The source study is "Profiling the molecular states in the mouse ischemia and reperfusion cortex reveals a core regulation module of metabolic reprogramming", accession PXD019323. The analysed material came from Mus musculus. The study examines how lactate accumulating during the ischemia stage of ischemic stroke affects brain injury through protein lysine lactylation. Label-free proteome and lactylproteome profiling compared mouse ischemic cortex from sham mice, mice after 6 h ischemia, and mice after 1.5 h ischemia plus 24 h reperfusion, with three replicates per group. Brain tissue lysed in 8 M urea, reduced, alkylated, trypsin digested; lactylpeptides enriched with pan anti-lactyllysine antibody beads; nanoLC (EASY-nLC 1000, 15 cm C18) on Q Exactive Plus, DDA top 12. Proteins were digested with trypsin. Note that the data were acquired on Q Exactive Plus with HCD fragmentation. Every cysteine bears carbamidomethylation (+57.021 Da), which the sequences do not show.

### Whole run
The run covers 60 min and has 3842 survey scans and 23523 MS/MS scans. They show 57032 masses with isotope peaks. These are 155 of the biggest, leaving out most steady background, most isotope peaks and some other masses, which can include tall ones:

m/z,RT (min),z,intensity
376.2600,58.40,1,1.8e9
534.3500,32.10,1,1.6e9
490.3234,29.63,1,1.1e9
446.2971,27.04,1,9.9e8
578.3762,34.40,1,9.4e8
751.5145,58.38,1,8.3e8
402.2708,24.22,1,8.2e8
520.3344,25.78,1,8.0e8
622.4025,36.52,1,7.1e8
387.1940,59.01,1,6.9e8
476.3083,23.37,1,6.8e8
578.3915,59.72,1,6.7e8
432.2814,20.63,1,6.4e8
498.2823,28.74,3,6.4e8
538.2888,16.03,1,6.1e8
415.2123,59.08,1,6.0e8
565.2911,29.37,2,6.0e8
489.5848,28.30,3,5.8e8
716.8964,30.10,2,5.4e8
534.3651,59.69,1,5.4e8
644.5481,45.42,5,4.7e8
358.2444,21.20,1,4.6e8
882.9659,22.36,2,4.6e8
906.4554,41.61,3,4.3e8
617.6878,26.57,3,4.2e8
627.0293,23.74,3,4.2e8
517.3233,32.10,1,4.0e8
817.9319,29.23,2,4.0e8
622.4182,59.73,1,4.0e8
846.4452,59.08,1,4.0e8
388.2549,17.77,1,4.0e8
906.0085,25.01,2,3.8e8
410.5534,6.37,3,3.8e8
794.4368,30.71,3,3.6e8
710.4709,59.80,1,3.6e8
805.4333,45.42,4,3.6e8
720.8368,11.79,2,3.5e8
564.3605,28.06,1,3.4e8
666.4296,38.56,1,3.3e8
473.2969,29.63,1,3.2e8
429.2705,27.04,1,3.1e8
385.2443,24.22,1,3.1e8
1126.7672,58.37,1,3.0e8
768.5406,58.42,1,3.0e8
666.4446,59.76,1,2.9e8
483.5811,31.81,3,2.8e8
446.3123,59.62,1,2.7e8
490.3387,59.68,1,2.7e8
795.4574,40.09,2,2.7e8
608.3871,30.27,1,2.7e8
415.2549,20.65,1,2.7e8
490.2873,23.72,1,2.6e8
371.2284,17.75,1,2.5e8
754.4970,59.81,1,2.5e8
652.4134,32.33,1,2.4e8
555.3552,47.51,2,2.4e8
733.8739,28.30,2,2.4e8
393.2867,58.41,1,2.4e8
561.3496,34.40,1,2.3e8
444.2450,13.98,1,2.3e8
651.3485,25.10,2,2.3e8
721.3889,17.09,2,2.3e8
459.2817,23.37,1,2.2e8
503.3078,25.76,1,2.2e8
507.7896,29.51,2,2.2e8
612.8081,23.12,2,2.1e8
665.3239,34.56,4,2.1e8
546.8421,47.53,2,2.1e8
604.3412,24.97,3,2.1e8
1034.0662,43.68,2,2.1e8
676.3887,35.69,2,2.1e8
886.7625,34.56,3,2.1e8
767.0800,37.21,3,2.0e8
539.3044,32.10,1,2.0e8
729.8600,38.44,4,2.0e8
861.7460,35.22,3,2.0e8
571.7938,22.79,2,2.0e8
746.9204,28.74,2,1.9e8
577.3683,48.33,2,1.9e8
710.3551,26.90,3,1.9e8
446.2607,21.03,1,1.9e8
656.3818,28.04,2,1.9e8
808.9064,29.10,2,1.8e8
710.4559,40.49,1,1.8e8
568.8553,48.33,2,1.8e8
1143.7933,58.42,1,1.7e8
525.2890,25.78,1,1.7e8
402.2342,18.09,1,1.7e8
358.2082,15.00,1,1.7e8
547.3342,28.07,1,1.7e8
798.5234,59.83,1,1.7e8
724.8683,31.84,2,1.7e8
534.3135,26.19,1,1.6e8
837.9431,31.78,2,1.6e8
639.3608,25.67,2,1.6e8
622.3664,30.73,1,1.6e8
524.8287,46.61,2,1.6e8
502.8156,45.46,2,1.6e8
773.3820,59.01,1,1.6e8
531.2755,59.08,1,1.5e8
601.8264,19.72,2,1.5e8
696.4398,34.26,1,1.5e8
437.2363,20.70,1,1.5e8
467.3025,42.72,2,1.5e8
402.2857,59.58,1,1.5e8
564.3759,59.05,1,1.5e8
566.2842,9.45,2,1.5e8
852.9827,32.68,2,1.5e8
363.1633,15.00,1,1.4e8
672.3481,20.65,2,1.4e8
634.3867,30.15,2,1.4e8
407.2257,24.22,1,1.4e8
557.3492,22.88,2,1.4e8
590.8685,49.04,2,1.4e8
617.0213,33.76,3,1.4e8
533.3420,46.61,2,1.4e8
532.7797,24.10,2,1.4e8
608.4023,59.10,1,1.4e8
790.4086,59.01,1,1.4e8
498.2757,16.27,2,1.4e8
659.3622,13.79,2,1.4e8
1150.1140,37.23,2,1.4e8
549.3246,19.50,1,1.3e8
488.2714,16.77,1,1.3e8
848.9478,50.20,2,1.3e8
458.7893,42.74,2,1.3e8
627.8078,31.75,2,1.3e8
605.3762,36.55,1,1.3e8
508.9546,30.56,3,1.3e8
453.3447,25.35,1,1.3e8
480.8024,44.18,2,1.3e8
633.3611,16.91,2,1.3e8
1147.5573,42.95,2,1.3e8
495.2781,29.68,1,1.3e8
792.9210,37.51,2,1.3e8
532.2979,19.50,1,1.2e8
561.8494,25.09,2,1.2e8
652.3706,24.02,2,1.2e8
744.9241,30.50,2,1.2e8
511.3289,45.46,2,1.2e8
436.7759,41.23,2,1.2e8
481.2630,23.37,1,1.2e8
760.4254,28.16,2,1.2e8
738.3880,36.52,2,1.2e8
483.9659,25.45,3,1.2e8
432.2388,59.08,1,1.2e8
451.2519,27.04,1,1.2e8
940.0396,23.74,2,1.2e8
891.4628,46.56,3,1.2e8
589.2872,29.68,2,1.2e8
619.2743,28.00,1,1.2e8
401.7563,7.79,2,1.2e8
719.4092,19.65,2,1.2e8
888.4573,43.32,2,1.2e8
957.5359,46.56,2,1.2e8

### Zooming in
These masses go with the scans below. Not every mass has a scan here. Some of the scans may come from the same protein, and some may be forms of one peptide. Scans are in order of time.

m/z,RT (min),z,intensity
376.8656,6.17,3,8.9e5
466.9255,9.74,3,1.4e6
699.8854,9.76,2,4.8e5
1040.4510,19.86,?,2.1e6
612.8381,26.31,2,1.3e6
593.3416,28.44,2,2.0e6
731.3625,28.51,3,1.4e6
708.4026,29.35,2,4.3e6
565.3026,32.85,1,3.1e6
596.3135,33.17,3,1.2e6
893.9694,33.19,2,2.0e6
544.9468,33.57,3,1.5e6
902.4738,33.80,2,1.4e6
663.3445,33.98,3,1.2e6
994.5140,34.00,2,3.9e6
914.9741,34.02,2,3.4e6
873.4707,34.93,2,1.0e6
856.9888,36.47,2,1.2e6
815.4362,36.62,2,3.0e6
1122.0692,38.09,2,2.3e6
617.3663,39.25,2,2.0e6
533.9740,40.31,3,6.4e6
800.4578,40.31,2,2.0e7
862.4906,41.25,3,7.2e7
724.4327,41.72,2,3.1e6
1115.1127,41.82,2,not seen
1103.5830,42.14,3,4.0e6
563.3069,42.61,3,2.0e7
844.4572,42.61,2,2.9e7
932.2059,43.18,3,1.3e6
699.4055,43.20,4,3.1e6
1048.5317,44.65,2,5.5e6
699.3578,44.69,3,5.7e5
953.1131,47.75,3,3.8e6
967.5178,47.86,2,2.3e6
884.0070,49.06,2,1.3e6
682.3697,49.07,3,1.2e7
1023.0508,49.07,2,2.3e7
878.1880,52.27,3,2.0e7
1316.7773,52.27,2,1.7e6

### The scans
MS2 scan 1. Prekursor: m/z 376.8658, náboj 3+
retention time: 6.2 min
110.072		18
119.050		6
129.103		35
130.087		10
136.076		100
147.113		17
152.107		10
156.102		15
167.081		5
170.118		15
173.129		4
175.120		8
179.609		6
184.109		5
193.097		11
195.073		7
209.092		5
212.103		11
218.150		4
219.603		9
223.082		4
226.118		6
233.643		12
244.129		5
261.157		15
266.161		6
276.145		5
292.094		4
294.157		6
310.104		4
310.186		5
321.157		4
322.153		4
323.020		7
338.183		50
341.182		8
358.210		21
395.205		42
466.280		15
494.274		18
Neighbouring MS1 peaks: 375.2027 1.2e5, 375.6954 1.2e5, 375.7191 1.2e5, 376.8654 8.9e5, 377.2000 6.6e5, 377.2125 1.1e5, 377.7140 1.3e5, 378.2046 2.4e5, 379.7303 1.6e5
Identified fragments:
ion	m/z
immonium H	110.072
y1-H2O	129.103
y1-NH3	130.087
immonium Y	136.076
y1	147.113
a1	173.129
y3^2	179.609
internal-NP-CO	184.109
internal-NP	212.103
y2-NH3	244.129
y2	261.157
internal-HGV	294.157
a2	310.186
b2-NH3	321.157
b2	338.183
y3-NH3	341.182
y3	358.210
b3	395.205
a4	466.280
b4	494.274
Peptide candidates:
1. K(+72.02)HGVYNPNK (0.75)
From: Malate dehydrogenase, mitochondrial (Mdh2, P08249), if the peptide is right

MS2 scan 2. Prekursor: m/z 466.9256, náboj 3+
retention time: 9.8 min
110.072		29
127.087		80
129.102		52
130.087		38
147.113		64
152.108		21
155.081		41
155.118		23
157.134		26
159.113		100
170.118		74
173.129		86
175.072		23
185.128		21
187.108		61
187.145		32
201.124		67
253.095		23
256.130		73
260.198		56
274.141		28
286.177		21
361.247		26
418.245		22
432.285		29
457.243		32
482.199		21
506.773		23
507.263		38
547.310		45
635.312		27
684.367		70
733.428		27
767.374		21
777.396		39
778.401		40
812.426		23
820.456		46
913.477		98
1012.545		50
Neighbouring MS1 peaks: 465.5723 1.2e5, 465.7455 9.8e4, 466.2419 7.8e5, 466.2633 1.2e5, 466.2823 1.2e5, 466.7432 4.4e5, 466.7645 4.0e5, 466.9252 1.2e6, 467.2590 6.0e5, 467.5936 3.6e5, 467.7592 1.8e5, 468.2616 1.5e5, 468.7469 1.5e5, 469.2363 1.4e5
Identified fragments:
ion	m/z
immonium H	110.072
y1-H2O	129.102
y1-NH3	130.087
y1	147.113
a2	173.129
b2	201.124
internal-SSV-H2O	256.130
internal-SSV	274.141
internal-SVV	286.177
y2	361.247
y3	432.285
y7^2	457.243
internal-TQHD	482.199
y8^2	506.773
y4	547.310
y5	684.367
y6	812.426
y7	913.477
y8	1012.545
Peptide candidates:
1. LSSVVTQHDAK(+86.04)K (0.90)
From: Tyrosine--tRNA ligase, cytoplasmic (Yars1, Q91WQ3)

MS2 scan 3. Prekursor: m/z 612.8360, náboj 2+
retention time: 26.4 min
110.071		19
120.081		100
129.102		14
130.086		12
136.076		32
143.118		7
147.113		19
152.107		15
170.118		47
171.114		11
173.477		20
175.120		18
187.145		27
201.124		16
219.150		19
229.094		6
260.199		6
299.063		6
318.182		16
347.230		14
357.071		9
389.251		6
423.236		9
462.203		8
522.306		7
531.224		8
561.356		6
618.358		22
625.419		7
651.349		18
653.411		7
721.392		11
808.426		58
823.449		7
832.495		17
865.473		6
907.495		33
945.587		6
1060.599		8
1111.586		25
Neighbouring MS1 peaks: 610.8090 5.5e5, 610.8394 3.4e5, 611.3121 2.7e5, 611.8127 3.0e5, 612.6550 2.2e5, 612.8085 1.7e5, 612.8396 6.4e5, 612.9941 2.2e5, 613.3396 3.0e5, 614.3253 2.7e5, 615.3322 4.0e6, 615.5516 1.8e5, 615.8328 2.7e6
Identified fragments:
ion	m/z
immonium F	120.081
y1-H2O	129.102
y1-NH3	130.086
a2	143.118
y1	147.113
b2	171.114
internal-SL	201.124
y2	260.199
b3	318.182
y3	347.230
internal-SCK(+86.04)	462.203
y5	721.392
y6	808.426
y7	907.495
y9	1111.586
Peptide candidates:
1. LGFVSCK(+86.04)SLK (0.90)
From: Tyrosine--tRNA ligase, cytoplasmic (Yars1, Q91WQ3)

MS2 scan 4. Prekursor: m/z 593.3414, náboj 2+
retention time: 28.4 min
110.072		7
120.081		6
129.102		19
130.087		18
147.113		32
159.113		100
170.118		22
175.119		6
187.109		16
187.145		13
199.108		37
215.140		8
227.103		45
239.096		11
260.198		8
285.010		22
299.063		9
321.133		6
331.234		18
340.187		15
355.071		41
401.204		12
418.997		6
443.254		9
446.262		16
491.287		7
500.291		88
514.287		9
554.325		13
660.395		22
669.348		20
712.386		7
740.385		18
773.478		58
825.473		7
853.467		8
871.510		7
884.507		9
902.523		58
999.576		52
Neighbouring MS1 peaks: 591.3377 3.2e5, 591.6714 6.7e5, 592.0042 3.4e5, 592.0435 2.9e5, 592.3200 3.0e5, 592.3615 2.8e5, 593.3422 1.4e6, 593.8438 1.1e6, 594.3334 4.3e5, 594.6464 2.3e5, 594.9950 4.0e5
Identified fragments:
ion	m/z
y1-H2O	129.102
y1-NH3	130.087
y1	147.113
a2	159.113
b2	187.109
internal-PE-CO	199.108
internal-PE	227.103
y2	260.198
y3	331.234
internal-PEL	340.187
internal-K(+86.04)DA	401.204
y7-NH3^2	443.254
y4	446.262
y8-H2O^2	491.287
y8^2	500.291
internal-LK(+86.04)DA	514.287
y5	660.395
internal-PELK(+86.04)D	669.348
internal-PELK(+86.04)DA	740.385
y6	773.478
y7-H2O	884.507
y7	902.523
y8	999.576
Peptide candidates:
1. SVPELK(+86.04)DALK (0.90)
From: Ubiquitin carboxyl-terminal hydrolase 14 (Usp14, Q9JMA1)

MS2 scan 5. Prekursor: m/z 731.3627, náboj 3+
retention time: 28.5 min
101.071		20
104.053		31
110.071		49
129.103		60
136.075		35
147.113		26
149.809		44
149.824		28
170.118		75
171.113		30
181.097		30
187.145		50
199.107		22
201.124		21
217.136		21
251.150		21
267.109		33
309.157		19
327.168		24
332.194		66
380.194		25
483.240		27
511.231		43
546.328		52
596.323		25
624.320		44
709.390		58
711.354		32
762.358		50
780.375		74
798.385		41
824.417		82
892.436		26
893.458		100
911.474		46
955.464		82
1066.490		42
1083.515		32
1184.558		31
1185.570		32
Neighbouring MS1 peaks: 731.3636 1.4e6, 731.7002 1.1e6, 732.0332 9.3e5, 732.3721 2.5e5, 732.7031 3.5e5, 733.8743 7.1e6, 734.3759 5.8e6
Identified fragments:
ion	m/z
immonium Q	101.071
immonium M	104.053
immonium H	110.071
y1-H2O	129.103
immonium Y	136.075
y1	147.113
internal-PT-CO	171.113
internal-PT-H2O	181.097
internal-PT	199.107
internal-LS	201.124
a2	217.136
internal-HL	251.150
internal-EH	267.109
internal-PTQ-H2O	309.157
internal-PTQ	327.168
y3	332.194
internal-LEH	380.194
a4	483.240
b4	511.231
y4	546.328
a5	596.323
b5	624.320
y5	709.390
b6	711.354
b7-H2O	780.375
b7	798.385
y6	824.417
b8-H2O	893.458
b8	911.474
y7	955.464
y8-NH3	1066.490
y8	1083.515
y9	1184.558
y9 iso1	1185.570
Peptide candidates:
1. MLEHLSSLPTQMDYK(+86.04)GQK (0.90)
From: Signal peptidase complex subunit 1 (Spcs1, Q9D958)

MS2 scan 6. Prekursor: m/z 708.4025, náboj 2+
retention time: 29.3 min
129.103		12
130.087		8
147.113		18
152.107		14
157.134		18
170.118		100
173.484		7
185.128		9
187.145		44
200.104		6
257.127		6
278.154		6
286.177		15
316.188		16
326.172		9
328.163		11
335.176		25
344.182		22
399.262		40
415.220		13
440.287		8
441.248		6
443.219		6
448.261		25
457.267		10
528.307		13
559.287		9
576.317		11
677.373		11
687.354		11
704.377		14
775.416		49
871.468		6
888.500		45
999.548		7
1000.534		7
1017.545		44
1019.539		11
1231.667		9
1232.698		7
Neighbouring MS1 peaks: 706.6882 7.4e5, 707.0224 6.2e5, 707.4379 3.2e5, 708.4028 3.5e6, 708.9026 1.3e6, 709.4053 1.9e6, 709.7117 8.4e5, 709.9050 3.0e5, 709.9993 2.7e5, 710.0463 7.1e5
Identified fragments:
ion	m/z
y1-H2O	129.103
y1-NH3	130.087
y1	147.113
a2	157.134
b2	185.128
internal-AQ	200.104
internal-QQ	257.127
y2	278.154
internal-AK(+86.04)	286.177
internal-AQQ	328.163
y3	335.176
y6-NH3^2	344.182
b3	399.262
internal-AK(+86.04)E	415.220
internal-IAQQ	441.248
y4	448.261
internal-K(+86.04)EI	457.267
b4	528.307
y5-NH3	559.287
y5	576.317
y6-NH3	687.354
y6	704.377
y7	775.416
y8-NH3	871.468
y8	888.500
y9	1017.545
y10	1231.667
Peptide candidates:
1. LAK(+86.04)EIAQQLGMK (0.90)
From: NADH dehydrogenase [ubiquinone] 1 alpha subcomplex subunit 10, mitochondrial (Ndufa10, Q99LC3)

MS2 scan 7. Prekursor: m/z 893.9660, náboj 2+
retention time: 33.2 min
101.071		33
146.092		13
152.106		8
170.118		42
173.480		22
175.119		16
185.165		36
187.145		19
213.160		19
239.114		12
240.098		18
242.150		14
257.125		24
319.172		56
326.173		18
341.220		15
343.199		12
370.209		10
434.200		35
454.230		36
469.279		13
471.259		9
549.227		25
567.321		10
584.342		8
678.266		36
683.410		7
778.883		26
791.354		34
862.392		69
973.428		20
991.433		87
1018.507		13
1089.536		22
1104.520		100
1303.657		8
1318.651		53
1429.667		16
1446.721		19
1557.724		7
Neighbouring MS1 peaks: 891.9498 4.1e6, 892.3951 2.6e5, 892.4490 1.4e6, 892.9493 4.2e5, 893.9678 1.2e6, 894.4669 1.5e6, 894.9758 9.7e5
Identified fragments:
ion	m/z
immonium Q	101.071
y1	175.119
a2	185.165
b2	213.160
internal-LQ	242.150
internal-QQ	257.125
y3	319.172
b3	341.220
internal-QK(+86.04)	343.199
internal-LQQ	370.209
y4	434.200
b4	469.279
internal-QQK(+86.04)	471.259
y5	549.227
internal-LQQK(+86.04)	584.342
y6	678.266
b5	683.410
y13-H2O^2	778.883
y7	791.354
y8	862.392
y9-H2O	973.428
y9	991.433
y10	1104.520
y11	1318.651
y12	1446.721
Peptide candidates:
1. VLQQK(+86.04)LEAIEDDSGR (0.90)
From: Ubiquitin carboxyl-terminal hydrolase 14 (Usp14, Q9JMA1)

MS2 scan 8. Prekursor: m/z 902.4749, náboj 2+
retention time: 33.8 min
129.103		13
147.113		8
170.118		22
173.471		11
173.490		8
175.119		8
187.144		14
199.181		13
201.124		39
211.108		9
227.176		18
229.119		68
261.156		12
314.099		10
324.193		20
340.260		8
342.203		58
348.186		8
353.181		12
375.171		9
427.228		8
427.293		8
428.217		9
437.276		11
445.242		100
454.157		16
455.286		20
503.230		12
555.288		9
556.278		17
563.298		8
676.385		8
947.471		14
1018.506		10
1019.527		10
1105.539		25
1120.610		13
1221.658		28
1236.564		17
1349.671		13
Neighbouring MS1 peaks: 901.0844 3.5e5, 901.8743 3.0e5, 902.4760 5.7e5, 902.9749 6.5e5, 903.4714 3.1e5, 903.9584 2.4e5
Identified fragments:
ion	m/z
y1-H2O	129.103
y1	147.113
internal-LL-CO	199.181
a2	201.124
b2-H2O	211.108
internal-LL	227.176
b2	229.119
y2	261.156
b3-H2O	324.193
internal-LLL	340.260
b3	342.203
y3	348.186
internal-CK(+86.04)	375.171
y4-H2O	427.228
a4	427.293
y4-NH3	428.217
b4-H2O	437.276
y4	445.242
b4	455.286
internal-CK(+86.04)Q	503.230
y5-H2O	555.288
y5-NH3	556.278
y7	947.471
y8	1018.506
y9	1105.539
y10	1236.564
y11	1349.671
Peptide candidates:
1. EVLLLMSACK(+86.04)QPSNK (0.90)
From: Synaptoporin (Synpr, Q8BGN8)

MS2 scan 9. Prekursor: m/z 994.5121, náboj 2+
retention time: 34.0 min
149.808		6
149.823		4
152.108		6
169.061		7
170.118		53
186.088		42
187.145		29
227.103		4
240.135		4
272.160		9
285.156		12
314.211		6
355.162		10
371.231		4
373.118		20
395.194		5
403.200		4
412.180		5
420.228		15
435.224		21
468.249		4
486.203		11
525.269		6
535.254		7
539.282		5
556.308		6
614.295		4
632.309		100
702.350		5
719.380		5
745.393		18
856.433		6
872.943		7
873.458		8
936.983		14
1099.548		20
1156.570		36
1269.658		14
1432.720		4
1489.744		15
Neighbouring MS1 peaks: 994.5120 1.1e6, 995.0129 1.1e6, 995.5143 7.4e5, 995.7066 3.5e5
Identified fragments:
ion	m/z
b2-NH3	169.061
b2	186.088
internal-PE	227.103
internal-K(+86.04)G	272.160
b3	285.156
internal-VK(+86.04)	314.211
internal-PEQ	355.162
internal-VK(+86.04)G	371.231
internal-PDC	373.118
y3-NH3	403.200
y3	420.228
internal-K(+86.04)GY	435.224
internal-PEQL	468.249
internal-LPDC	486.203
y4	535.254
b5-NH3	539.282
b5	556.308
y5-H2O	614.295
y5	632.309
b6-NH3	702.350
b6	719.380
y6	745.393
y7-NH3	856.433
y7	873.458
y9	1099.548
y10	1156.570
y11	1269.658
y12	1432.720
y13	1489.744
Peptide candidates:
1. ANVK(+86.04)GYLGPEQLPDCLK (0.90)
From: Malate dehydrogenase, mitochondrial (Mdh2, P08249)

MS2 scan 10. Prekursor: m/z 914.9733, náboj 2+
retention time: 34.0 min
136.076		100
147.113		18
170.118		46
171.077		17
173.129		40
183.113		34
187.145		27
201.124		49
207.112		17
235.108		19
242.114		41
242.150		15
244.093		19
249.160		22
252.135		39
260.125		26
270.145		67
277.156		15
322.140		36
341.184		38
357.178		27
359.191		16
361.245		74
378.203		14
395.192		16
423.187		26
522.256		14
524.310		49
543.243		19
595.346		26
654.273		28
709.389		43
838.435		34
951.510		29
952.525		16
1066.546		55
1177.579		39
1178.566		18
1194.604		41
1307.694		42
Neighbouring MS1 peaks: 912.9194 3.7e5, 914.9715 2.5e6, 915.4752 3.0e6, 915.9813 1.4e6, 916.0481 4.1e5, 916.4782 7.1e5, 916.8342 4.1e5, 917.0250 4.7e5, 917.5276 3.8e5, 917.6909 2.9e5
Identified fragments:
ion	m/z
immonium Y	136.076
y1	147.113
a2	173.129
b2-H2O	183.113
b2	201.124
internal-AY-CO	207.112
internal-AY	235.108
internal-TSA-H2O	242.114
internal-LQ	242.150
internal-QD	244.093
internal-YL-CO	249.160
internal-TSA	260.125
b3-H2O	270.145
internal-YL	277.156
internal-SAY	322.140
b4-H2O	341.184
internal-LQD	357.178
b4	359.191
y2	361.245
internal-YK(+86.04)	378.203
internal-TSAY	423.187
b5	522.256
y3	524.310
y4	595.346
y5	709.389
y6	838.435
y7	951.510
y8	1066.546
y9-NH3	1177.579
y9	1194.604
y10	1307.694
Peptide candidates:
1. VTSAYLQDIENAYK(+86.04)K (0.90)
From: NADH dehydrogenase [ubiquinone] 1 alpha subcomplex subunit 10, mitochondrial (Ndufa10, Q99LC3)

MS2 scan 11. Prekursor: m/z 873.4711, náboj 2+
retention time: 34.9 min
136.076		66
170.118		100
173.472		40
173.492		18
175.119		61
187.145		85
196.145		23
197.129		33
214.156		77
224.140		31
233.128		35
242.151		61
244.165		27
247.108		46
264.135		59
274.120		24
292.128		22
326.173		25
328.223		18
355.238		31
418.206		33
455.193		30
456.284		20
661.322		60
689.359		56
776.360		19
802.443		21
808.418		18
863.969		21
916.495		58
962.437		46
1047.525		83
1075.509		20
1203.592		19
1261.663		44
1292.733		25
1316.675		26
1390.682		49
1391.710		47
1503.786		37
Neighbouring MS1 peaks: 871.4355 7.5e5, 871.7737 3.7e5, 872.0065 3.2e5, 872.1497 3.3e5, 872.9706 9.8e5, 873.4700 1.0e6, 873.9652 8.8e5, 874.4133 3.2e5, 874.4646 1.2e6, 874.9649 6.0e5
Identified fragments:
ion	m/z
y1	175.119
a3	328.223
y3	418.206
y6	689.359
y7	802.443
y8	916.495
y9	1047.525
y10	1261.663
y12	1503.786
Peptide candidates:
1. ELIEK(+86.04)MNLSAIQDR (0.90)
From: ADP-ribosylation factor-like protein 8A (Arl8a, Q8VEH3)

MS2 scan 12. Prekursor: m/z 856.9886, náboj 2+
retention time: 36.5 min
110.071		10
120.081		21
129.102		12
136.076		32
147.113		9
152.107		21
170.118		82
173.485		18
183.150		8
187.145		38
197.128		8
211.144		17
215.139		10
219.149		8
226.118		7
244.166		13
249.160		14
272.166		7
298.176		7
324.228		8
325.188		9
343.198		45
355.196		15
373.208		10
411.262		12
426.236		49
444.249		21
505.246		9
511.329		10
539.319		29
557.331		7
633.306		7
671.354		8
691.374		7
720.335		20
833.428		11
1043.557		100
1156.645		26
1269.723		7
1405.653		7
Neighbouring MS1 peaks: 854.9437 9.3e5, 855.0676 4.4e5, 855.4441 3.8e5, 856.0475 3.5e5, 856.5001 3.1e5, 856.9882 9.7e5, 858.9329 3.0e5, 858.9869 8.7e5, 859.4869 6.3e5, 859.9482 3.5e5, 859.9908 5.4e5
Identified fragments:
ion	m/z
y1-H2O	129.102
y1	147.113
internal-IP-CO	183.150
internal-TI-CO	187.145
internal-TI-H2O	197.128
internal-IP	211.144
internal-TI	215.139
y2	244.166
internal-IIP	324.228
b3-H2O	325.188
b3	343.198
internal-GK(+86.04)T-H2O	355.196
internal-GK(+86.04)T	373.208
internal-PLIS	411.262
b4-H2O	426.236
b4	444.249
y4	505.246
b5-H2O	539.319
b5	557.331
y5	633.306
y6	720.335
y7	833.428
y9	1043.557
y10	1156.645
y11	1269.723
Peptide candidates:
1. AGK(+86.04)TIIPLISQCTPK (0.90)
From: Malate dehydrogenase, mitochondrial (Mdh2, P08249)

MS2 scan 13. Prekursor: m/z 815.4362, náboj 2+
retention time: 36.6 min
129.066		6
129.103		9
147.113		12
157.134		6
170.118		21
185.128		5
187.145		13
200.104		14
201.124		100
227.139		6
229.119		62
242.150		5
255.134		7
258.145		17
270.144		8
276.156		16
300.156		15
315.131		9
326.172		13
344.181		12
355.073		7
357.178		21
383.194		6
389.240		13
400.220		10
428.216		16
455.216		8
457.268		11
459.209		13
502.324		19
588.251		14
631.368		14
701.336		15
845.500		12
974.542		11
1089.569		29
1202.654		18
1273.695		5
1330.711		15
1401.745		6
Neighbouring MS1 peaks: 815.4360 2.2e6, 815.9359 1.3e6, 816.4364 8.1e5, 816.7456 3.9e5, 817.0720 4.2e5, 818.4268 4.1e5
Identified fragments:
ion	m/z
internal-AG	129.066
y1-H2O	129.103
y1	147.113
internal-LA-CO	157.134
internal-LA	185.128
internal-AGA	200.104
a2	201.124
b2	229.119
internal-LAG	242.150
y2-H2O	258.145
y2	276.156
b3	300.156
internal-EK(+86.04)-H2O	326.172
internal-EK(+86.04)	344.181
b4	357.178
y3	389.240
a5	400.220
b5	428.216
internal-K(+86.04)EL	457.268
internal-DEK(+86.04)	459.209
y4	502.324
internal-DEK(+86.04)E	588.251
y5	631.368
y6	845.500
y7	974.542
y8	1089.569
y9	1202.654
y10	1273.695
y11	1330.711
y12	1401.745
Peptide candidates:
1. DLAGALDEK(+86.04)ELIEK (0.90)
From: ADP-ribosylation factor-like protein 8A (Arl8a, Q8VEH3)

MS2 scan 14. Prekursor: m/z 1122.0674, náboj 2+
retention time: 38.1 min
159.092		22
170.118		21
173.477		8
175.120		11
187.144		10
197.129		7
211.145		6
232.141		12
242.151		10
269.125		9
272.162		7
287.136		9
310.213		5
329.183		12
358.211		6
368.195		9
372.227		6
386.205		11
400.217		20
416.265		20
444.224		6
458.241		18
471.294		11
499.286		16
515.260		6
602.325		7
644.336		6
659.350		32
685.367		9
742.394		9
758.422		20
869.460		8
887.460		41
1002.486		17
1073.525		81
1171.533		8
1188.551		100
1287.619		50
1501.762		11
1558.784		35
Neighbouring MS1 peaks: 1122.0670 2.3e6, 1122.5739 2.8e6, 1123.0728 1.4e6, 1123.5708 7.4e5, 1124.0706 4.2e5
Identified fragments:
ion	m/z
immonium W	159.092
y1	175.120
y2	232.141
internal-ALG	242.151
y4	416.265
internal-AK(+86.04)VN	499.286
y6	602.325
y7	659.350
y8	758.422
y9	887.460
y10	1002.486
Peptide candidates:
1. VSCLWAK(+86.04)VNPDEVGGEALGR (0.40)
From: Hemoglobin subunit beta-2 (Hbb-b2, P02089) (or a close relative), if the peptide is right

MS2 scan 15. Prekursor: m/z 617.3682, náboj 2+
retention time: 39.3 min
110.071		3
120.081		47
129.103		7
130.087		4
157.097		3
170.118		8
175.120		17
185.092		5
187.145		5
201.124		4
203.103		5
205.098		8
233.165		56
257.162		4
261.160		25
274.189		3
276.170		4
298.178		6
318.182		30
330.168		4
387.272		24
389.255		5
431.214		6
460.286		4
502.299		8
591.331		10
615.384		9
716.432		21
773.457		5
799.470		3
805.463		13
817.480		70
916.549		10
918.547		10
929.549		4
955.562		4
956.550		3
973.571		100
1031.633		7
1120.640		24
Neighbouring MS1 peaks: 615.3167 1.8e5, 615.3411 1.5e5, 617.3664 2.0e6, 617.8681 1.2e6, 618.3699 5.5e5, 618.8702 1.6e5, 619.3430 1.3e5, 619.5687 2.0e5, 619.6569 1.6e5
Identified fragments:
ion	m/z
immonium F	120.081
internal-GV-CO	129.103
internal-GV	157.097
y1	175.120
internal-TT-H2O	185.092
internal-VT	201.124
internal-TT	203.103
internal-FG	205.098
a2	233.165
y2-NH3	257.162
b2	261.160
y2	274.189
b3	318.182
internal-TLD	330.168
y3	387.272
internal-TTLD	431.214
y4	502.299
y5	615.384
y6	716.432
y7-H2O	799.470
y7	817.480
y8	916.549
y9-H2O	955.562
y9-NH3	956.550
y9	973.571
y10	1120.640
Peptide candidates:
1. IFGVTTLDIVR (0.99)
From: Malate dehydrogenase, mitochondrial (Mdh2, P08249)

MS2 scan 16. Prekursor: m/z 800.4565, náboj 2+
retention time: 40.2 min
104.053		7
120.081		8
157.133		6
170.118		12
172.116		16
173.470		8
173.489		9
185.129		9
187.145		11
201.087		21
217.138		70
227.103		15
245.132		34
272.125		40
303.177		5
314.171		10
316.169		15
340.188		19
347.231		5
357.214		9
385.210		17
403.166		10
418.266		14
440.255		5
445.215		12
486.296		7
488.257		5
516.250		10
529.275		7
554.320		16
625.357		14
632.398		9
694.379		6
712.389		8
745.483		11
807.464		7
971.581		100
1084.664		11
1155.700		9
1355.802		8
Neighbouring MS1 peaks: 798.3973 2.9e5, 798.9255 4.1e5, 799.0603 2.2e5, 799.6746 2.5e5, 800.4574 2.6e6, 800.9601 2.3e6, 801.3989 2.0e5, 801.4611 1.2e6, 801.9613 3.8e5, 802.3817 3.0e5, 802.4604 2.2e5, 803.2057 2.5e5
Identified fragments:
ion	m/z
immonium M	104.053
internal-IA-CO	157.133
internal-IA	185.129
internal-AE	201.087
a2	217.138
internal-PE	227.103
b2	245.132
internal-AEA	272.125
internal-IAE	314.171
b3	316.169
internal-IPE	340.188
y3	347.231
internal-IAEA	385.210
y4	418.266
b4	445.215
y8^2	486.296
a5	488.257
b5	516.250
internal-PELK(+86.04)	554.320
internal-PELK(+86.04)A	625.357
y5	632.398
internal-PELK(+86.04)AS	712.389
y6	745.483
y8	971.581
y9	1084.664
y10	1155.700
Peptide candidates:
1. MIAEAIPELK(+86.04)ASIK (0.90)
From: Malate dehydrogenase, mitochondrial (Mdh2, P08249)

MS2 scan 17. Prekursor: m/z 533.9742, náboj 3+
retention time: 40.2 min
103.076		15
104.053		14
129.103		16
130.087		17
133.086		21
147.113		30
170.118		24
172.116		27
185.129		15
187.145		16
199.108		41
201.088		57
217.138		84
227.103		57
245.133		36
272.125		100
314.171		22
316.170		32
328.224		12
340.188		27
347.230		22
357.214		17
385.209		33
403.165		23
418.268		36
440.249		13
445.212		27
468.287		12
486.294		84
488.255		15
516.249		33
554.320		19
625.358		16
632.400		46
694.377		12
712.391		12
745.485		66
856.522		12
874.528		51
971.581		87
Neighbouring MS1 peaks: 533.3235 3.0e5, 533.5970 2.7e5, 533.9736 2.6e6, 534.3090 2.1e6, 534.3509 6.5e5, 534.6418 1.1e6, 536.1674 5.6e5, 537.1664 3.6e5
The same neutral mass as scan 16, in a different charge state and at about the same time. Recurring here: that scan's b4, b5, y3, y4, y5, y6, y8 and y8^2.
Identified fragments:
ion	m/z
immonium M	104.053
y1-H2O	129.103
y1-NH3	130.087
y1	147.113
internal-IA	185.129
internal-PE-CO	199.108
internal-AE	201.088
a2	217.138
internal-PE	227.103
b2	245.133
internal-AEA	272.125
internal-IAE	314.171
b3	316.170
internal-LK(+86.04)	328.224
internal-IPE	340.188
y3	347.230
internal-IAEA	385.209
y4	418.268
b4	445.212
y8^2	486.294
a5	488.255
b5	516.249
internal-PELK(+86.04)	554.320
internal-PELK(+86.04)A	625.358
y5	632.400
internal-PELK(+86.04)AS	712.391
y6	745.485
y7-H2O	856.522
y7	874.528
y8	971.581
Peptide candidates:
1. MIAEAIPELK(+86.04)ASIK (0.90)
From: Malate dehydrogenase, mitochondrial (Mdh2, P08249)

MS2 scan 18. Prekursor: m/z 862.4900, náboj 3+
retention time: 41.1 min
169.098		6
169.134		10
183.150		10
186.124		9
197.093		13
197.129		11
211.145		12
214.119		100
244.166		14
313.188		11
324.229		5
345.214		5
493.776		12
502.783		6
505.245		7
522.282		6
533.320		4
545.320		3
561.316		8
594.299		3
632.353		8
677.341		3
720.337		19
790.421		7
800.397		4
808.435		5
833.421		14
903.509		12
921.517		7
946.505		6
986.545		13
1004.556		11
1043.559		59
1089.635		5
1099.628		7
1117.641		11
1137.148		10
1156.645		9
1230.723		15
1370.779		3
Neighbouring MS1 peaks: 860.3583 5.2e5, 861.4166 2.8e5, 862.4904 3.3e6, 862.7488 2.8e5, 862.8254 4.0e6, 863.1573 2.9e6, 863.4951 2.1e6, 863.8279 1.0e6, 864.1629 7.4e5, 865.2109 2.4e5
Identified fragments:
ion	m/z
internal-VP-CO	169.134
internal-IP-CO	183.150
a2	186.124
b2-NH3	197.093
internal-VP	197.129
internal-IP	211.145
b2	214.119
y2	244.166
b3	313.188
internal-IIP	324.229
y3	345.214
y4	505.245
y9^2	522.282
internal-PVIGGH	561.316
y6	720.337
y7	833.421
y8	946.505
y9	1043.559
y21^2	1137.148
y10	1156.645
y12	1370.779
Peptide candidates:
1. VNVPVIGGHAGK(+86.04)TIIPLISQCTPK (0.35)
From: Malate dehydrogenase, mitochondrial (Mdh2, P08249), if the peptide is right

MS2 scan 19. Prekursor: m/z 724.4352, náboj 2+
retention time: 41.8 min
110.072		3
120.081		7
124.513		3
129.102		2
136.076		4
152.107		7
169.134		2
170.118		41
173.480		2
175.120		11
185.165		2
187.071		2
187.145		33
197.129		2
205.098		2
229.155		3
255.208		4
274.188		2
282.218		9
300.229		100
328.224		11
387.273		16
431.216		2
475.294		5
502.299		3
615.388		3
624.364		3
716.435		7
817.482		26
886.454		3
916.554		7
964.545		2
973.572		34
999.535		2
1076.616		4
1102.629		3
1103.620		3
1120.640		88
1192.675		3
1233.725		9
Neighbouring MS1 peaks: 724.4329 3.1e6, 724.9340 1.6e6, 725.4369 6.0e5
Compared with scan 15, this peptide measures about 214.13 Da heavier. The peaks in common include that scan's y3, y4, y5, y6, y7, y8, y9 and y10. Shifted by that mass: that scan's b2 to 475.294 (b3 here).
Identified fragments:
ion	m/z
immonium F	120.081
y1	175.120
a1	187.145
internal-FG	205.098
y2	274.188
a2	300.229
b2	328.224
y3	387.273
internal-TTLD	431.216
b3	475.294
y4	502.299
y5	615.388
y6	716.435
y7	817.482
y8	916.554
y9	973.572
y10-H2O	1102.629
y10-NH3	1103.620
y10	1120.640
y11	1233.725
Peptide candidates:
1. K(+86.04)IFGVTTLDIVR (0.90)
From: Malate dehydrogenase, mitochondrial (Mdh2, P08249)

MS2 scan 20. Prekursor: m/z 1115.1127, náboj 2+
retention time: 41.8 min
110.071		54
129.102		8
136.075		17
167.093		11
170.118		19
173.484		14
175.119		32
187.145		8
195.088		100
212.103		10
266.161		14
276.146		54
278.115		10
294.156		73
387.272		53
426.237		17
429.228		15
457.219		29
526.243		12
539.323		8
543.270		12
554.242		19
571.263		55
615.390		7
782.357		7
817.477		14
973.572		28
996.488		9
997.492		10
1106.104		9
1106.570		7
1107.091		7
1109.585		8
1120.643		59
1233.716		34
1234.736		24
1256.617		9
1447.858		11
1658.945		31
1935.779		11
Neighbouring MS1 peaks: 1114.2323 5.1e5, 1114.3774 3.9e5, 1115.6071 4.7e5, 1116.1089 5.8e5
Relative to scan 19, this peptide measures about 781.35 Da heavier. The peaks in common include that scan's y1, y3, y5, y7, y9, y10 and y11. Shifted by that mass: scan 19's b2 to 1109.585 (b9 here).
Identified fragments:
ion	m/z
immonium H	110.071
immonium Y	136.075
a2	167.093
y1	175.119
b2	195.088
internal-NP	212.103
a3	266.161
b3-H2O	276.146
internal-YN	278.115
b3	294.156
y3	387.272
internal-PNK(+86.04)	426.237
a4	429.228
b4	457.219
internal-PNK(+86.04)I	539.323
a5	543.270
b5-NH3	554.242
b5	571.263
y5	615.390
b7	782.357
y7	817.477
y9	973.572
b8	996.488
b8 iso1	997.492
precursor-H2O^2	1106.104
b9	1109.585
y10	1120.643
y11	1233.716
y12	1447.858
y14	1658.945
Peptide candidates:
1. HGVYNPNK(+86.04)IFGVTTLDIVR (0.90)
From: Malate dehydrogenase, mitochondrial (Mdh2, P08249)

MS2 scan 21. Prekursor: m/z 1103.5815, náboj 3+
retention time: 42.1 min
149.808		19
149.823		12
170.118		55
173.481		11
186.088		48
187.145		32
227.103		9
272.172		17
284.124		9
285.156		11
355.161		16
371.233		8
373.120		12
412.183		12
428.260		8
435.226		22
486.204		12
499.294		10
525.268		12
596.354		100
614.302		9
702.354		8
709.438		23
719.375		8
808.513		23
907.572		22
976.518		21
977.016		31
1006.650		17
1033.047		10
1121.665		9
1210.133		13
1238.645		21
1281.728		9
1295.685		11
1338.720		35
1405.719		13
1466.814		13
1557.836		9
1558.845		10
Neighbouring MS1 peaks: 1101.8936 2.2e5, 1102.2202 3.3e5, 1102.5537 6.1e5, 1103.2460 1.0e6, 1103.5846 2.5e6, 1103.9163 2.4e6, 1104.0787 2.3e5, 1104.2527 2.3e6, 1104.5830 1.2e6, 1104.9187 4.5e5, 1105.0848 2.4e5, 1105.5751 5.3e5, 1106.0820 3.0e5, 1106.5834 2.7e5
Identified fragments:
ion	m/z
b2	186.088
internal-PE	227.103
y2	272.172
internal-GPE	284.124
b3	285.156
internal-PEQ	355.161
y3	371.233
internal-PDC	373.120
internal-GPEQ	412.183
y4	428.260
internal-K(+86.04)GY	435.226
internal-LPDC	486.204
b4	499.294
y6	596.354
internal-PDCLK	614.302
b6-NH3	702.354
y7	709.438
b6	719.375
y8	808.513
y9	907.572
y18^2	976.518
y18^2 iso1	977.016
y10	1006.650
y19^2	1033.047
y11	1121.665
y22^2	1210.133
y23^2	1238.645
y13	1338.720
y14	1466.814
Peptide candidates:
1. ANVK(+86.04)GYLGPEQLPDCLKGCDVVVIPAGVPR picked at isotope +1 (0.90)
From: Malate dehydrogenase, mitochondrial (Mdh2, P08249)

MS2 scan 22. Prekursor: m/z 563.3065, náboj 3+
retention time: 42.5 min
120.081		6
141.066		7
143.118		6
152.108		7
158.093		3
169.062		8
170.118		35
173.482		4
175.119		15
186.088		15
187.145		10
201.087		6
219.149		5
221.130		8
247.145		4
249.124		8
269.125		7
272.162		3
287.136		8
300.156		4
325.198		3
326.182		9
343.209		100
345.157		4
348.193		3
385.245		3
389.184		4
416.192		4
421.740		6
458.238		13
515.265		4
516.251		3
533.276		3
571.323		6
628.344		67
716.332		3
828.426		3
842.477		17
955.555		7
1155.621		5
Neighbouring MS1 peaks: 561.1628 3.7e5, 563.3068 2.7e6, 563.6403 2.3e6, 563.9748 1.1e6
Identified fragments:
ion	m/z
immonium F	120.081
a2	158.093
b2-NH3	169.062
y1	175.119
b2	186.088
internal-AE	201.087
internal-FV-CO	219.149
internal-TF-CO	221.130
internal-FV	247.145
internal-TF	249.124
b3-H2O	269.125
internal-K(+86.04)G	272.162
b3	287.136
internal-VAE	300.156
y3-H2O	325.198
y3-NH3	326.182
y3	343.209
internal-TFV	348.193
internal-LK(+86.04)G	385.245
b4-H2O	416.192
y7^2	421.740
y4	458.238
b5-H2O	515.265
b5-NH3	516.251
b5	533.276
y5	571.323
y6	628.344
b7-NH3	716.332
b8-H2O	828.426
y7	842.477
y8	955.555
Peptide candidates:
1. ANTFVAELK(+86.04)GLDPAR (0.90)
From: Malate dehydrogenase, mitochondrial (Mdh2, P08249)

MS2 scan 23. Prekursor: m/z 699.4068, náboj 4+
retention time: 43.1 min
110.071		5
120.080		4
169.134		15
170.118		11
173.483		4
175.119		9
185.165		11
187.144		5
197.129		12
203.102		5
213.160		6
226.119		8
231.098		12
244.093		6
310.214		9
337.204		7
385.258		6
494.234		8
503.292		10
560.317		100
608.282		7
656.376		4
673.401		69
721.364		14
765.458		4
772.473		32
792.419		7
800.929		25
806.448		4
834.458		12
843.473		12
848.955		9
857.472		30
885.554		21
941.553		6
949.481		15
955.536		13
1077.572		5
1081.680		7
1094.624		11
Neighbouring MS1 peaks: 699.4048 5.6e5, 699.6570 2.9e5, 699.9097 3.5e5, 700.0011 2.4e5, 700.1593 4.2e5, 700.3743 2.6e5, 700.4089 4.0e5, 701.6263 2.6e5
Identified fragments:
ion	m/z
immonium H	110.071
internal-PV-CO	169.134
y1	175.119
internal-VL-CO	185.165
internal-PV	197.129
internal-VL	213.160
internal-PQ	226.119
b2	244.093
internal-IPV	310.214
y5^2	337.204
b4	494.234
y3	503.292
y4	560.317
b5	608.282
y5-NH3	656.376
y5	673.401
b6	721.364
y6	772.473
b14-NH3^2	792.419
b14^2	800.929
b7	834.458
b15-NH3^2	848.955
b15^2	857.472
y7	885.554
b8	949.481
b17^2	955.536
b9	1077.572
y9	1081.680
Peptide candidates:
1. NELHNLLDKPQLQGIPVLVLGNK(+86.04)R (0.90)
From: ADP-ribosylation factor-like protein 8A (Arl8a, Q8VEH3) (or a close relative)

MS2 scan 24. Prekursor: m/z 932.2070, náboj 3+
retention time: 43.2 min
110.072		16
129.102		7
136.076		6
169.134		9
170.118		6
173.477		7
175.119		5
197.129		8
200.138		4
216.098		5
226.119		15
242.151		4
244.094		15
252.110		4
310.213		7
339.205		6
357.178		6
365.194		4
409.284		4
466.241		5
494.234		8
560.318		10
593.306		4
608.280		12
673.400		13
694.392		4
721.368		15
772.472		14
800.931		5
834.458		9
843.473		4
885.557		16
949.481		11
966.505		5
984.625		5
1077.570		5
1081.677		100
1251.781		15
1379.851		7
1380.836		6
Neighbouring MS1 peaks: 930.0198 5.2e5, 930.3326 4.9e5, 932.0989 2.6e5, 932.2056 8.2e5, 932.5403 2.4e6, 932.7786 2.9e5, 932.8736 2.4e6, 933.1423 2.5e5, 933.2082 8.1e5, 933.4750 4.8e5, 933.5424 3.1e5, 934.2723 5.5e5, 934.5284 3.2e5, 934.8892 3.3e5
Same neutral mass as scan 23, in a different charge state and at about the same time. Recurring here: scan 23's b9, b14^2, y1, y4, y5, y6, y7 and y9.
Identified fragments:
ion	m/z
immonium H	110.072
internal-PV-CO	169.134
y1	175.119
internal-PV	197.129
a2	216.098
internal-PQ	226.119
internal-QL	242.151
b2	244.094
internal-HN	252.110
internal-IPV	310.213
internal-PQL	339.205
b3	357.178
internal-LHN	365.194
internal-PVLV	409.284
b8-H2O^2	466.241
b4	494.234
y4	560.318
b5	608.280
y5	673.400
b6	721.368
y6	772.472
b14^2	800.931
b7	834.458
y7	885.557
b8	949.481
y8	984.625
b9	1077.570
y9	1081.677
y11	1251.781
y12	1379.851
Peptide candidates:
1. NELHNLLDKPQLQGIPVLVLGNK(+86.04)R (0.90)
From: ADP-ribosylation factor-like protein 8A (Arl8a, Q8VEH3) (or a close relative)

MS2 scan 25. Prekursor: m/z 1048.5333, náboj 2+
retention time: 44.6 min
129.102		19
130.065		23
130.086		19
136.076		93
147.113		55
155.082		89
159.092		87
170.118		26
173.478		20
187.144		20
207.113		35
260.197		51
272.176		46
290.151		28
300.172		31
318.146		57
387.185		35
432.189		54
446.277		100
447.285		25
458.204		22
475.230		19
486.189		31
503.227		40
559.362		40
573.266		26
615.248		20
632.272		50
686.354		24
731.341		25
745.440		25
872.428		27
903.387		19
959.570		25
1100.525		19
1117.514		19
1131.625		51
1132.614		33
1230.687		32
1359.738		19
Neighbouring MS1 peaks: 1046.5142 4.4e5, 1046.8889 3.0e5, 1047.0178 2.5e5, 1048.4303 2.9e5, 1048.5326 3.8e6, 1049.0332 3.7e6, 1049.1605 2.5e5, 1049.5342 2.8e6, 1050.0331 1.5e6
Identified fragments:
ion	m/z
y1-H2O	129.102
y1-NH3	130.086
immonium Y	136.076
y1	147.113
internal-PG	155.082
immonium W	159.092
a2	207.113
y2	260.197
internal-WI-CO	272.176
internal-WI	300.172
internal-PGY	318.146
internal-GDK(+86.04)	387.185
internal-PGYN	432.189
y3	446.277
internal-PGYNA	503.227
y4	559.362
internal-GDK(+86.04)W	573.266
internal-PGYNAE	632.272
y5	745.440
y6	959.570
y8	1131.625
y9	1230.687
y10	1359.738
Peptide candidates:
1. YAPGYNAEVGDK(+86.04)WIWLK (0.90)
From: NADH dehydrogenase [ubiquinone] 1 alpha subcomplex subunit 10, mitochondrial (Ndufa10, Q99LC3)

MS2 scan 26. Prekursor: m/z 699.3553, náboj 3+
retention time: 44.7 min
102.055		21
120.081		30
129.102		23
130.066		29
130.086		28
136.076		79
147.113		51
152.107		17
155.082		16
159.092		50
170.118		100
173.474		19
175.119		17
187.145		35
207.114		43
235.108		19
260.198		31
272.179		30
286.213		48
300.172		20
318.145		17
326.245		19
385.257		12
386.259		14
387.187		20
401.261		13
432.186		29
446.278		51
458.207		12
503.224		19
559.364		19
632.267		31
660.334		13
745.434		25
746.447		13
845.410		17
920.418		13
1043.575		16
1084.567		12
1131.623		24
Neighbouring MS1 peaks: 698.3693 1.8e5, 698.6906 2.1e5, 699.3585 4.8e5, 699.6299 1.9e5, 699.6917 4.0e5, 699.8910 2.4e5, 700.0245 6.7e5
Identified fragments:
ion	m/z
immonium E	102.055
y1-H2O	129.102
y1-NH3	130.086
immonium Y	136.076
y1	147.113
immonium W	159.092
a2	207.114
b2	235.108
y2	260.198
internal-PGY	318.145
internal-GDK(+86.04)	387.187
internal-PGYN	432.186
y3	446.278
internal-PGYNA	503.224
y4	559.364
internal-PGYNAE	632.267
y8	1131.623
Peptide candidates:
1. YAPGYNAEVGDK(+86.04)WIWLK (0.40)
From: NADH dehydrogenase [ubiquinone] 1 alpha subcomplex subunit 10, mitochondrial (Ndufa10, Q99LC3), if the peptide is right

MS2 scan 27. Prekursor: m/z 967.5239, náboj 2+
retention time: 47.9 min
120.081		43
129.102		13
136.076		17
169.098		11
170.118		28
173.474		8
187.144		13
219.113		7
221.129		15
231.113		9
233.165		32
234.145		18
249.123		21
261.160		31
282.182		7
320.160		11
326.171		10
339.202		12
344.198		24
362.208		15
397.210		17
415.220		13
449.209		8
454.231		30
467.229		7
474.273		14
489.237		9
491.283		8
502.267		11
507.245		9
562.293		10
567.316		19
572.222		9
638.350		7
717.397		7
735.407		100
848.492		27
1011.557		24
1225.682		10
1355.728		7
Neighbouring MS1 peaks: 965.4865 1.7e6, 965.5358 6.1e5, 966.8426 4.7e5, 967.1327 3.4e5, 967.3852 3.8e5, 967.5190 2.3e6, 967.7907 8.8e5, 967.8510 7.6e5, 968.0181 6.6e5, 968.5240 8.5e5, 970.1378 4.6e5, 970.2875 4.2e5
Identified fragments:
ion	m/z
immonium F	120.081
y1-H2O	129.102
immonium Y	136.076
internal-PA	169.098
internal-FA	219.113
internal-FT-CO	221.129
internal-FT-H2O	231.113
a2	233.165
y2	234.145
internal-FT	249.123
b2	261.160
internal-LPA	282.182
internal-TFA	320.160
internal-PALG	339.202
b3-H2O	344.198
b3	362.208
y3	397.210
internal-AEK(+86.04)	415.220
y4	454.231
internal-FTFA	467.229
internal-EK(+86.04)Y-H2O	489.237
internal-PALGY	502.267
internal-EK(+86.04)Y	507.245
internal-FAEK(+86.04)	562.293
y5	567.316
y6	638.350
y7-H2O	717.397
y7	735.407
y8	848.492
y9	1011.557
y10	1225.682
Peptide candidates:
1. IFTFAEK(+86.04)YLPALGYSK (0.90)
From: Tyrosine--tRNA ligase, cytoplasmic (Yars1, Q91WQ3)

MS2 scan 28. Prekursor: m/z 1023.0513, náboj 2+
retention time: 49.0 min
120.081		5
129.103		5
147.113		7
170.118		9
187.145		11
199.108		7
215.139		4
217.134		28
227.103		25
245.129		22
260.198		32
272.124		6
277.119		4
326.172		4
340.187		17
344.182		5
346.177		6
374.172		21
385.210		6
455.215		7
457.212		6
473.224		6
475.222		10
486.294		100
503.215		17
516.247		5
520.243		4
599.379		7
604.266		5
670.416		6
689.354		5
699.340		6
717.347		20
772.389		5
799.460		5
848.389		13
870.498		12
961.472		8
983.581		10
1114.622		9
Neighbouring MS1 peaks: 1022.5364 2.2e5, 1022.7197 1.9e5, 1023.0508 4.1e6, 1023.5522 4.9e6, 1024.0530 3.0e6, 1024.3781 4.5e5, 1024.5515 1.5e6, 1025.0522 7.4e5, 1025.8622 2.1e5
Identified fragments:
ion	m/z
immonium F	120.081
y1-H2O	129.103
y1	147.113
a2	187.145
internal-TP	199.108
b2	215.139
internal-PF-CO	217.134
internal-PE	227.103
internal-PF	245.129
y2	260.198
internal-AEA	272.124
internal-FE	277.119
internal-EK(+86.04)-H2O	326.172
internal-IPE	340.187
internal-EK(+86.04)	344.182
internal-TPF	346.177
internal-PFE	374.172
internal-IAEA	385.210
internal-EEK(+86.04)-H2O	455.215
internal-EK(+86.04)M-H2O	457.212
internal-EEK(+86.04)	473.224
internal-EK(+86.04)M	475.222
y4	486.294
internal-PFEE	503.215
y5	599.379
internal-EEK(+86.04)M	604.266
y6	670.416
a6	689.354
b6-H2O	699.340
b6	717.347
y7	799.460
internal-PFEEK(+86.04)M	848.389
y8	870.498
y9	983.581
y10	1114.622
Peptide candidates:
1. ITPFEEK(+86.04)MIAEAIPELK (0.90)
From: Malate dehydrogenase, mitochondrial (Mdh2, P08249)

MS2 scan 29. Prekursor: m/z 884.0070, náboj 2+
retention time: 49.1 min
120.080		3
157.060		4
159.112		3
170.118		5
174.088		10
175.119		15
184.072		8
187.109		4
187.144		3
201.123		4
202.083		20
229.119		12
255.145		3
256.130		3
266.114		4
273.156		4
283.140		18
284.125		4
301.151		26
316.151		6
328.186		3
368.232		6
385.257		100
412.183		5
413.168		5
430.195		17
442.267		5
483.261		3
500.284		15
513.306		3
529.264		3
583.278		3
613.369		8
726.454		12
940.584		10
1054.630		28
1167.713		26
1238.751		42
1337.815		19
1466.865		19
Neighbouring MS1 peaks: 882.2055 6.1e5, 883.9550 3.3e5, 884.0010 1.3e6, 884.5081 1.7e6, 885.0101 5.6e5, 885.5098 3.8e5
Identified fragments:
ion	m/z
internal-SV-CO	159.112
a2	174.088
y1	175.119
b2-H2O	184.072
internal-SV	187.109
internal-VE-CO	201.123
b2	202.083
internal-VE	229.119
a3	273.156
b3-H2O	283.140
b3-NH3	284.125
b3	301.151
internal-SVE	316.151
internal-VEV	328.186
y3-NH3	368.232
y3	385.257
b4-H2O	412.183
b4-NH3	413.168
b4	430.195
internal-LNK(+86.04)	442.267
y4-NH3	483.261
y4	500.284
internal-ALNK(+86.04)	513.306
b5	529.264
b6-NH3	583.278
y5	613.369
y6	726.454
y7	940.584
y8	1054.630
y9	1167.713
y10	1238.751
y11	1337.815
y12	1466.865
Peptide candidates:
1. NSVEVALNK(+86.04)LLDPIR (0.90)
From: Tyrosine--tRNA ligase, cytoplasmic (Yars1, Q91WQ3)

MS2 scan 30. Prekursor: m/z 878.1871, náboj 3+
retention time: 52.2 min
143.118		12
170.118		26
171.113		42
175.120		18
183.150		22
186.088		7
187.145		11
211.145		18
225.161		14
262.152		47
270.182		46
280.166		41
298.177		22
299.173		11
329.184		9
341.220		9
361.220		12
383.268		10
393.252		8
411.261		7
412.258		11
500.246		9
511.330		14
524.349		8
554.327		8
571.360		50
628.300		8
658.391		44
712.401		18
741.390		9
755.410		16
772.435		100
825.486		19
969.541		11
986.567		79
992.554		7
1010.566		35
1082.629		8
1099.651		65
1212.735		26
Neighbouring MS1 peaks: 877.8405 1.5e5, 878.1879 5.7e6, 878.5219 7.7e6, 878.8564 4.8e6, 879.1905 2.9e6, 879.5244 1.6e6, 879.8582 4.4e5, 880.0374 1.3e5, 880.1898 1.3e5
Identified fragments:
ion	m/z
a2	143.118
b2	171.113
y1	175.120
internal-PL-CO	183.150
internal-GQ	186.088
internal-PL	211.145
y2	262.152
b3	270.182
internal-PLS-H2O	280.166
internal-PLS	298.177
internal-IGQ	299.173
internal-K(+86.04)N	329.184
internal-AVLG	341.220
y3	361.220
b4	383.268
internal-PLSL	411.261
b6	511.330
internal-PLSLL	524.349
y5-NH3	554.327
y5	571.360
y6	658.391
b9	712.401
y7-NH3	755.410
y7	772.435
b10	825.486
y8-NH3	969.541
y8	986.567
b12-H2O	992.554
b12	1010.566
y9-NH3	1082.629
y9	1099.651
y10	1212.735
Peptide candidates:
1. VAVLGASGGIGQPLSLLLK(+86.04)NSPLVSR (0.90)
From: Malate dehydrogenase, mitochondrial (Mdh2, P08249)

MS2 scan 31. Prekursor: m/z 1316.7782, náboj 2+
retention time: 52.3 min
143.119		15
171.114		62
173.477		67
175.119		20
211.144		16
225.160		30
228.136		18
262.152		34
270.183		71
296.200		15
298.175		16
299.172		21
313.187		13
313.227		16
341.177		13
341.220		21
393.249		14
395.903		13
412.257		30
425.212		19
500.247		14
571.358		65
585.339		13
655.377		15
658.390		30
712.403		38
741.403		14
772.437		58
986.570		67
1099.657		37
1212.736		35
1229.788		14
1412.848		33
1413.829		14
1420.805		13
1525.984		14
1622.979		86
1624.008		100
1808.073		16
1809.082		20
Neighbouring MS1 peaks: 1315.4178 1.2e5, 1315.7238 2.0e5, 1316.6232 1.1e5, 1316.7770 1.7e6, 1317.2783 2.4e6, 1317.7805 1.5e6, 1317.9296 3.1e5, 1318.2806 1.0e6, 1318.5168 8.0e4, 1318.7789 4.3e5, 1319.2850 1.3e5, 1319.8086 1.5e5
The same neutral mass as scan 30, at another charge and at about the same time. Shared peaks include that scan's y1, y2, y5, y6, y7, y8, y9 and y10.
Identified fragments:
ion	m/z
a2	143.119
b2	171.114
y1	175.119
internal-PL	211.144
internal-GGI	228.136
y2	262.152
b3	270.183
internal-PLS	298.175
internal-IGQ	299.172
internal-AVLG	341.220
y5	571.358
b8	655.377
y6	658.390
b9	712.403
y7	772.437
y8	986.570
y9	1099.657
y10	1212.736
y12	1412.848
b16	1420.805
y14	1622.979
y16	1808.073
y16 iso1	1809.082
Peptide candidates:
1. VAVLGASGGIGQPLSLLLK(+86.04)NSPLVSR (0.90)
From: Malate dehydrogenase, mitochondrial (Mdh2, P08249)

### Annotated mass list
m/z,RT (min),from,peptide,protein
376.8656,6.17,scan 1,K(+72.02)HGVYNPNK (uncertain),"Mdh2, if the peptide is right"
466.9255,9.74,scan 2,LSSVVTQHDAK(+86.04)K,Yars1
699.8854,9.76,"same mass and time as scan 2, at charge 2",LSSVVTQHDAK(+86.04)K,Yars1
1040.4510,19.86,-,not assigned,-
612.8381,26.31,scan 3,LGFVSCK(+86.04)SLK,Yars1
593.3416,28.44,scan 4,SVPELK(+86.04)DALK,Usp14
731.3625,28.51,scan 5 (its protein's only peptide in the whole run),MLEHLSSLPTQMDYK(+86.04)GQK,Spcs1 (rests on one peptide)
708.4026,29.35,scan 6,LAK(+86.04)EIAQQLGMK,Ndufa10
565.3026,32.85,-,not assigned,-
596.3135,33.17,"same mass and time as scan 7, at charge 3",VLQQK(+86.04)LEAIEDDSGR,Usp14
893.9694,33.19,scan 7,VLQQK(+86.04)LEAIEDDSGR,Usp14
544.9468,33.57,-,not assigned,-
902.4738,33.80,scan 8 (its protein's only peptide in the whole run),EVLLLMSACK(+86.04)QPSNK,Synpr (rests on one peptide)
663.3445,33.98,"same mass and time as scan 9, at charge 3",ANVK(+86.04)GYLGPEQLPDCLK,Mdh2
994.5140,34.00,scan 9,ANVK(+86.04)GYLGPEQLPDCLK,Mdh2
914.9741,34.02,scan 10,VTSAYLQDIENAYK(+86.04)K,Ndufa10
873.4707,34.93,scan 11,ELIEK(+86.04)MNLSAIQDR,Arl8a
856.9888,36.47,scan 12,AGK(+86.04)TIIPLISQCTPK,Mdh2
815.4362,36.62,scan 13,DLAGALDEK(+86.04)ELIEK,Arl8a
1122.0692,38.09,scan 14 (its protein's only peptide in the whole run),VSCLWAK(+86.04)VNPDEVGGEALGR (only a guess),"Hbb-b2 (or a close relative), if the peptide is right (rests on one peptide)"
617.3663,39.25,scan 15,IFGVTTLDIVR,Mdh2
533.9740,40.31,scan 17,MIAEAIPELK(+86.04)ASIK,Mdh2
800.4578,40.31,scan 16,MIAEAIPELK(+86.04)ASIK,Mdh2
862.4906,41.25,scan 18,VNVPVIGGHAGK(+86.04)TIIPLISQCTPK (only a guess),"Mdh2, if the peptide is right"
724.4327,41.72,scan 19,K(+86.04)IFGVTTLDIVR,Mdh2
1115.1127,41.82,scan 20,HGVYNPNK(+86.04)IFGVTTLDIVR,Mdh2
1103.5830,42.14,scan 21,ANVK(+86.04)GYLGPEQLPDCLKGCDVVVIPAGVPR picked at isotope +1,Mdh2
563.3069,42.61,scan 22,ANTFVAELK(+86.04)GLDPAR,Mdh2
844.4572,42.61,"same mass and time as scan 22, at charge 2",ANTFVAELK(+86.04)GLDPAR,Mdh2
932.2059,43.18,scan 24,NELHNLLDKPQLQGIPVLVLGNK(+86.04)R,Arl8a (or a close relative)
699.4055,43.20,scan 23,NELHNLLDKPQLQGIPVLVLGNK(+86.04)R,Arl8a (or a close relative)
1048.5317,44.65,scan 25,YAPGYNAEVGDK(+86.04)WIWLK,Ndufa10
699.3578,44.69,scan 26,YAPGYNAEVGDK(+86.04)WIWLK (only a guess),"Ndufa10, if the peptide is right"
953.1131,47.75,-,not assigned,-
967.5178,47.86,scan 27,IFTFAEK(+86.04)YLPALGYSK,Yars1
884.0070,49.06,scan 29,NSVEVALNK(+86.04)LLDPIR,Yars1
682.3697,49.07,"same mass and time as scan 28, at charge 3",ITPFEEK(+86.04)MIAEAIPELK,Mdh2
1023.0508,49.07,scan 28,ITPFEEK(+86.04)MIAEAIPELK,Mdh2
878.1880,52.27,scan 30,VAVLGASGGIGQPLSLLLK(+86.04)NSPLVSR,Mdh2
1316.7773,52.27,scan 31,VAVLGASGGIGQPLSLLLK(+86.04)NSPLVSR,Mdh2

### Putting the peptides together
- Scans 2, 3, 27 and 29: 4 peptides of Tyrosine--tRNA ligase, cytoplasmic (Yars1, Q91WQ3). These scans cover residues 136-147, 191-206, 311-325 and 514-523 of its 528 residues.
- Scans 4 and 7: 2 peptides of Ubiquitin carboxyl-terminal hydrolase 14 (Usp14, Q9JMA1). These scans cover residues 125-134 and 210-224 of its 493 residues.
- Scans 6, 10 and 25: 3 peptides of NADH dehydrogenase [ubiquinone] 1 alpha subcomplex subunit 10, mitochondrial (Ndufa10, Q99LC3). These scans cover residues 73-84, 229-243 and 339-355 of its 355 residues. Scan 26 may belong here too.
- Scans 9, 12, 15, 16, 17, 19, 20, 21, 22, 28, 30 and 31: 10 peptides of Malate dehydrogenase, mitochondrial (Mdh2, P08249). These scans cover residues 27-52, 75-104, 158-191, 201-215 and 308-328 of its 338 residues. Scans 1 and 18 may belong here too.
- Scans 11, 13, 23 and 24: 3 peptides of ADP-ribosylation factor-like protein 8A (Arl8a, Q8VEH3). These scans cover residues 109-155 of its 186 residues. 1 of the peptides could also come from a close relative.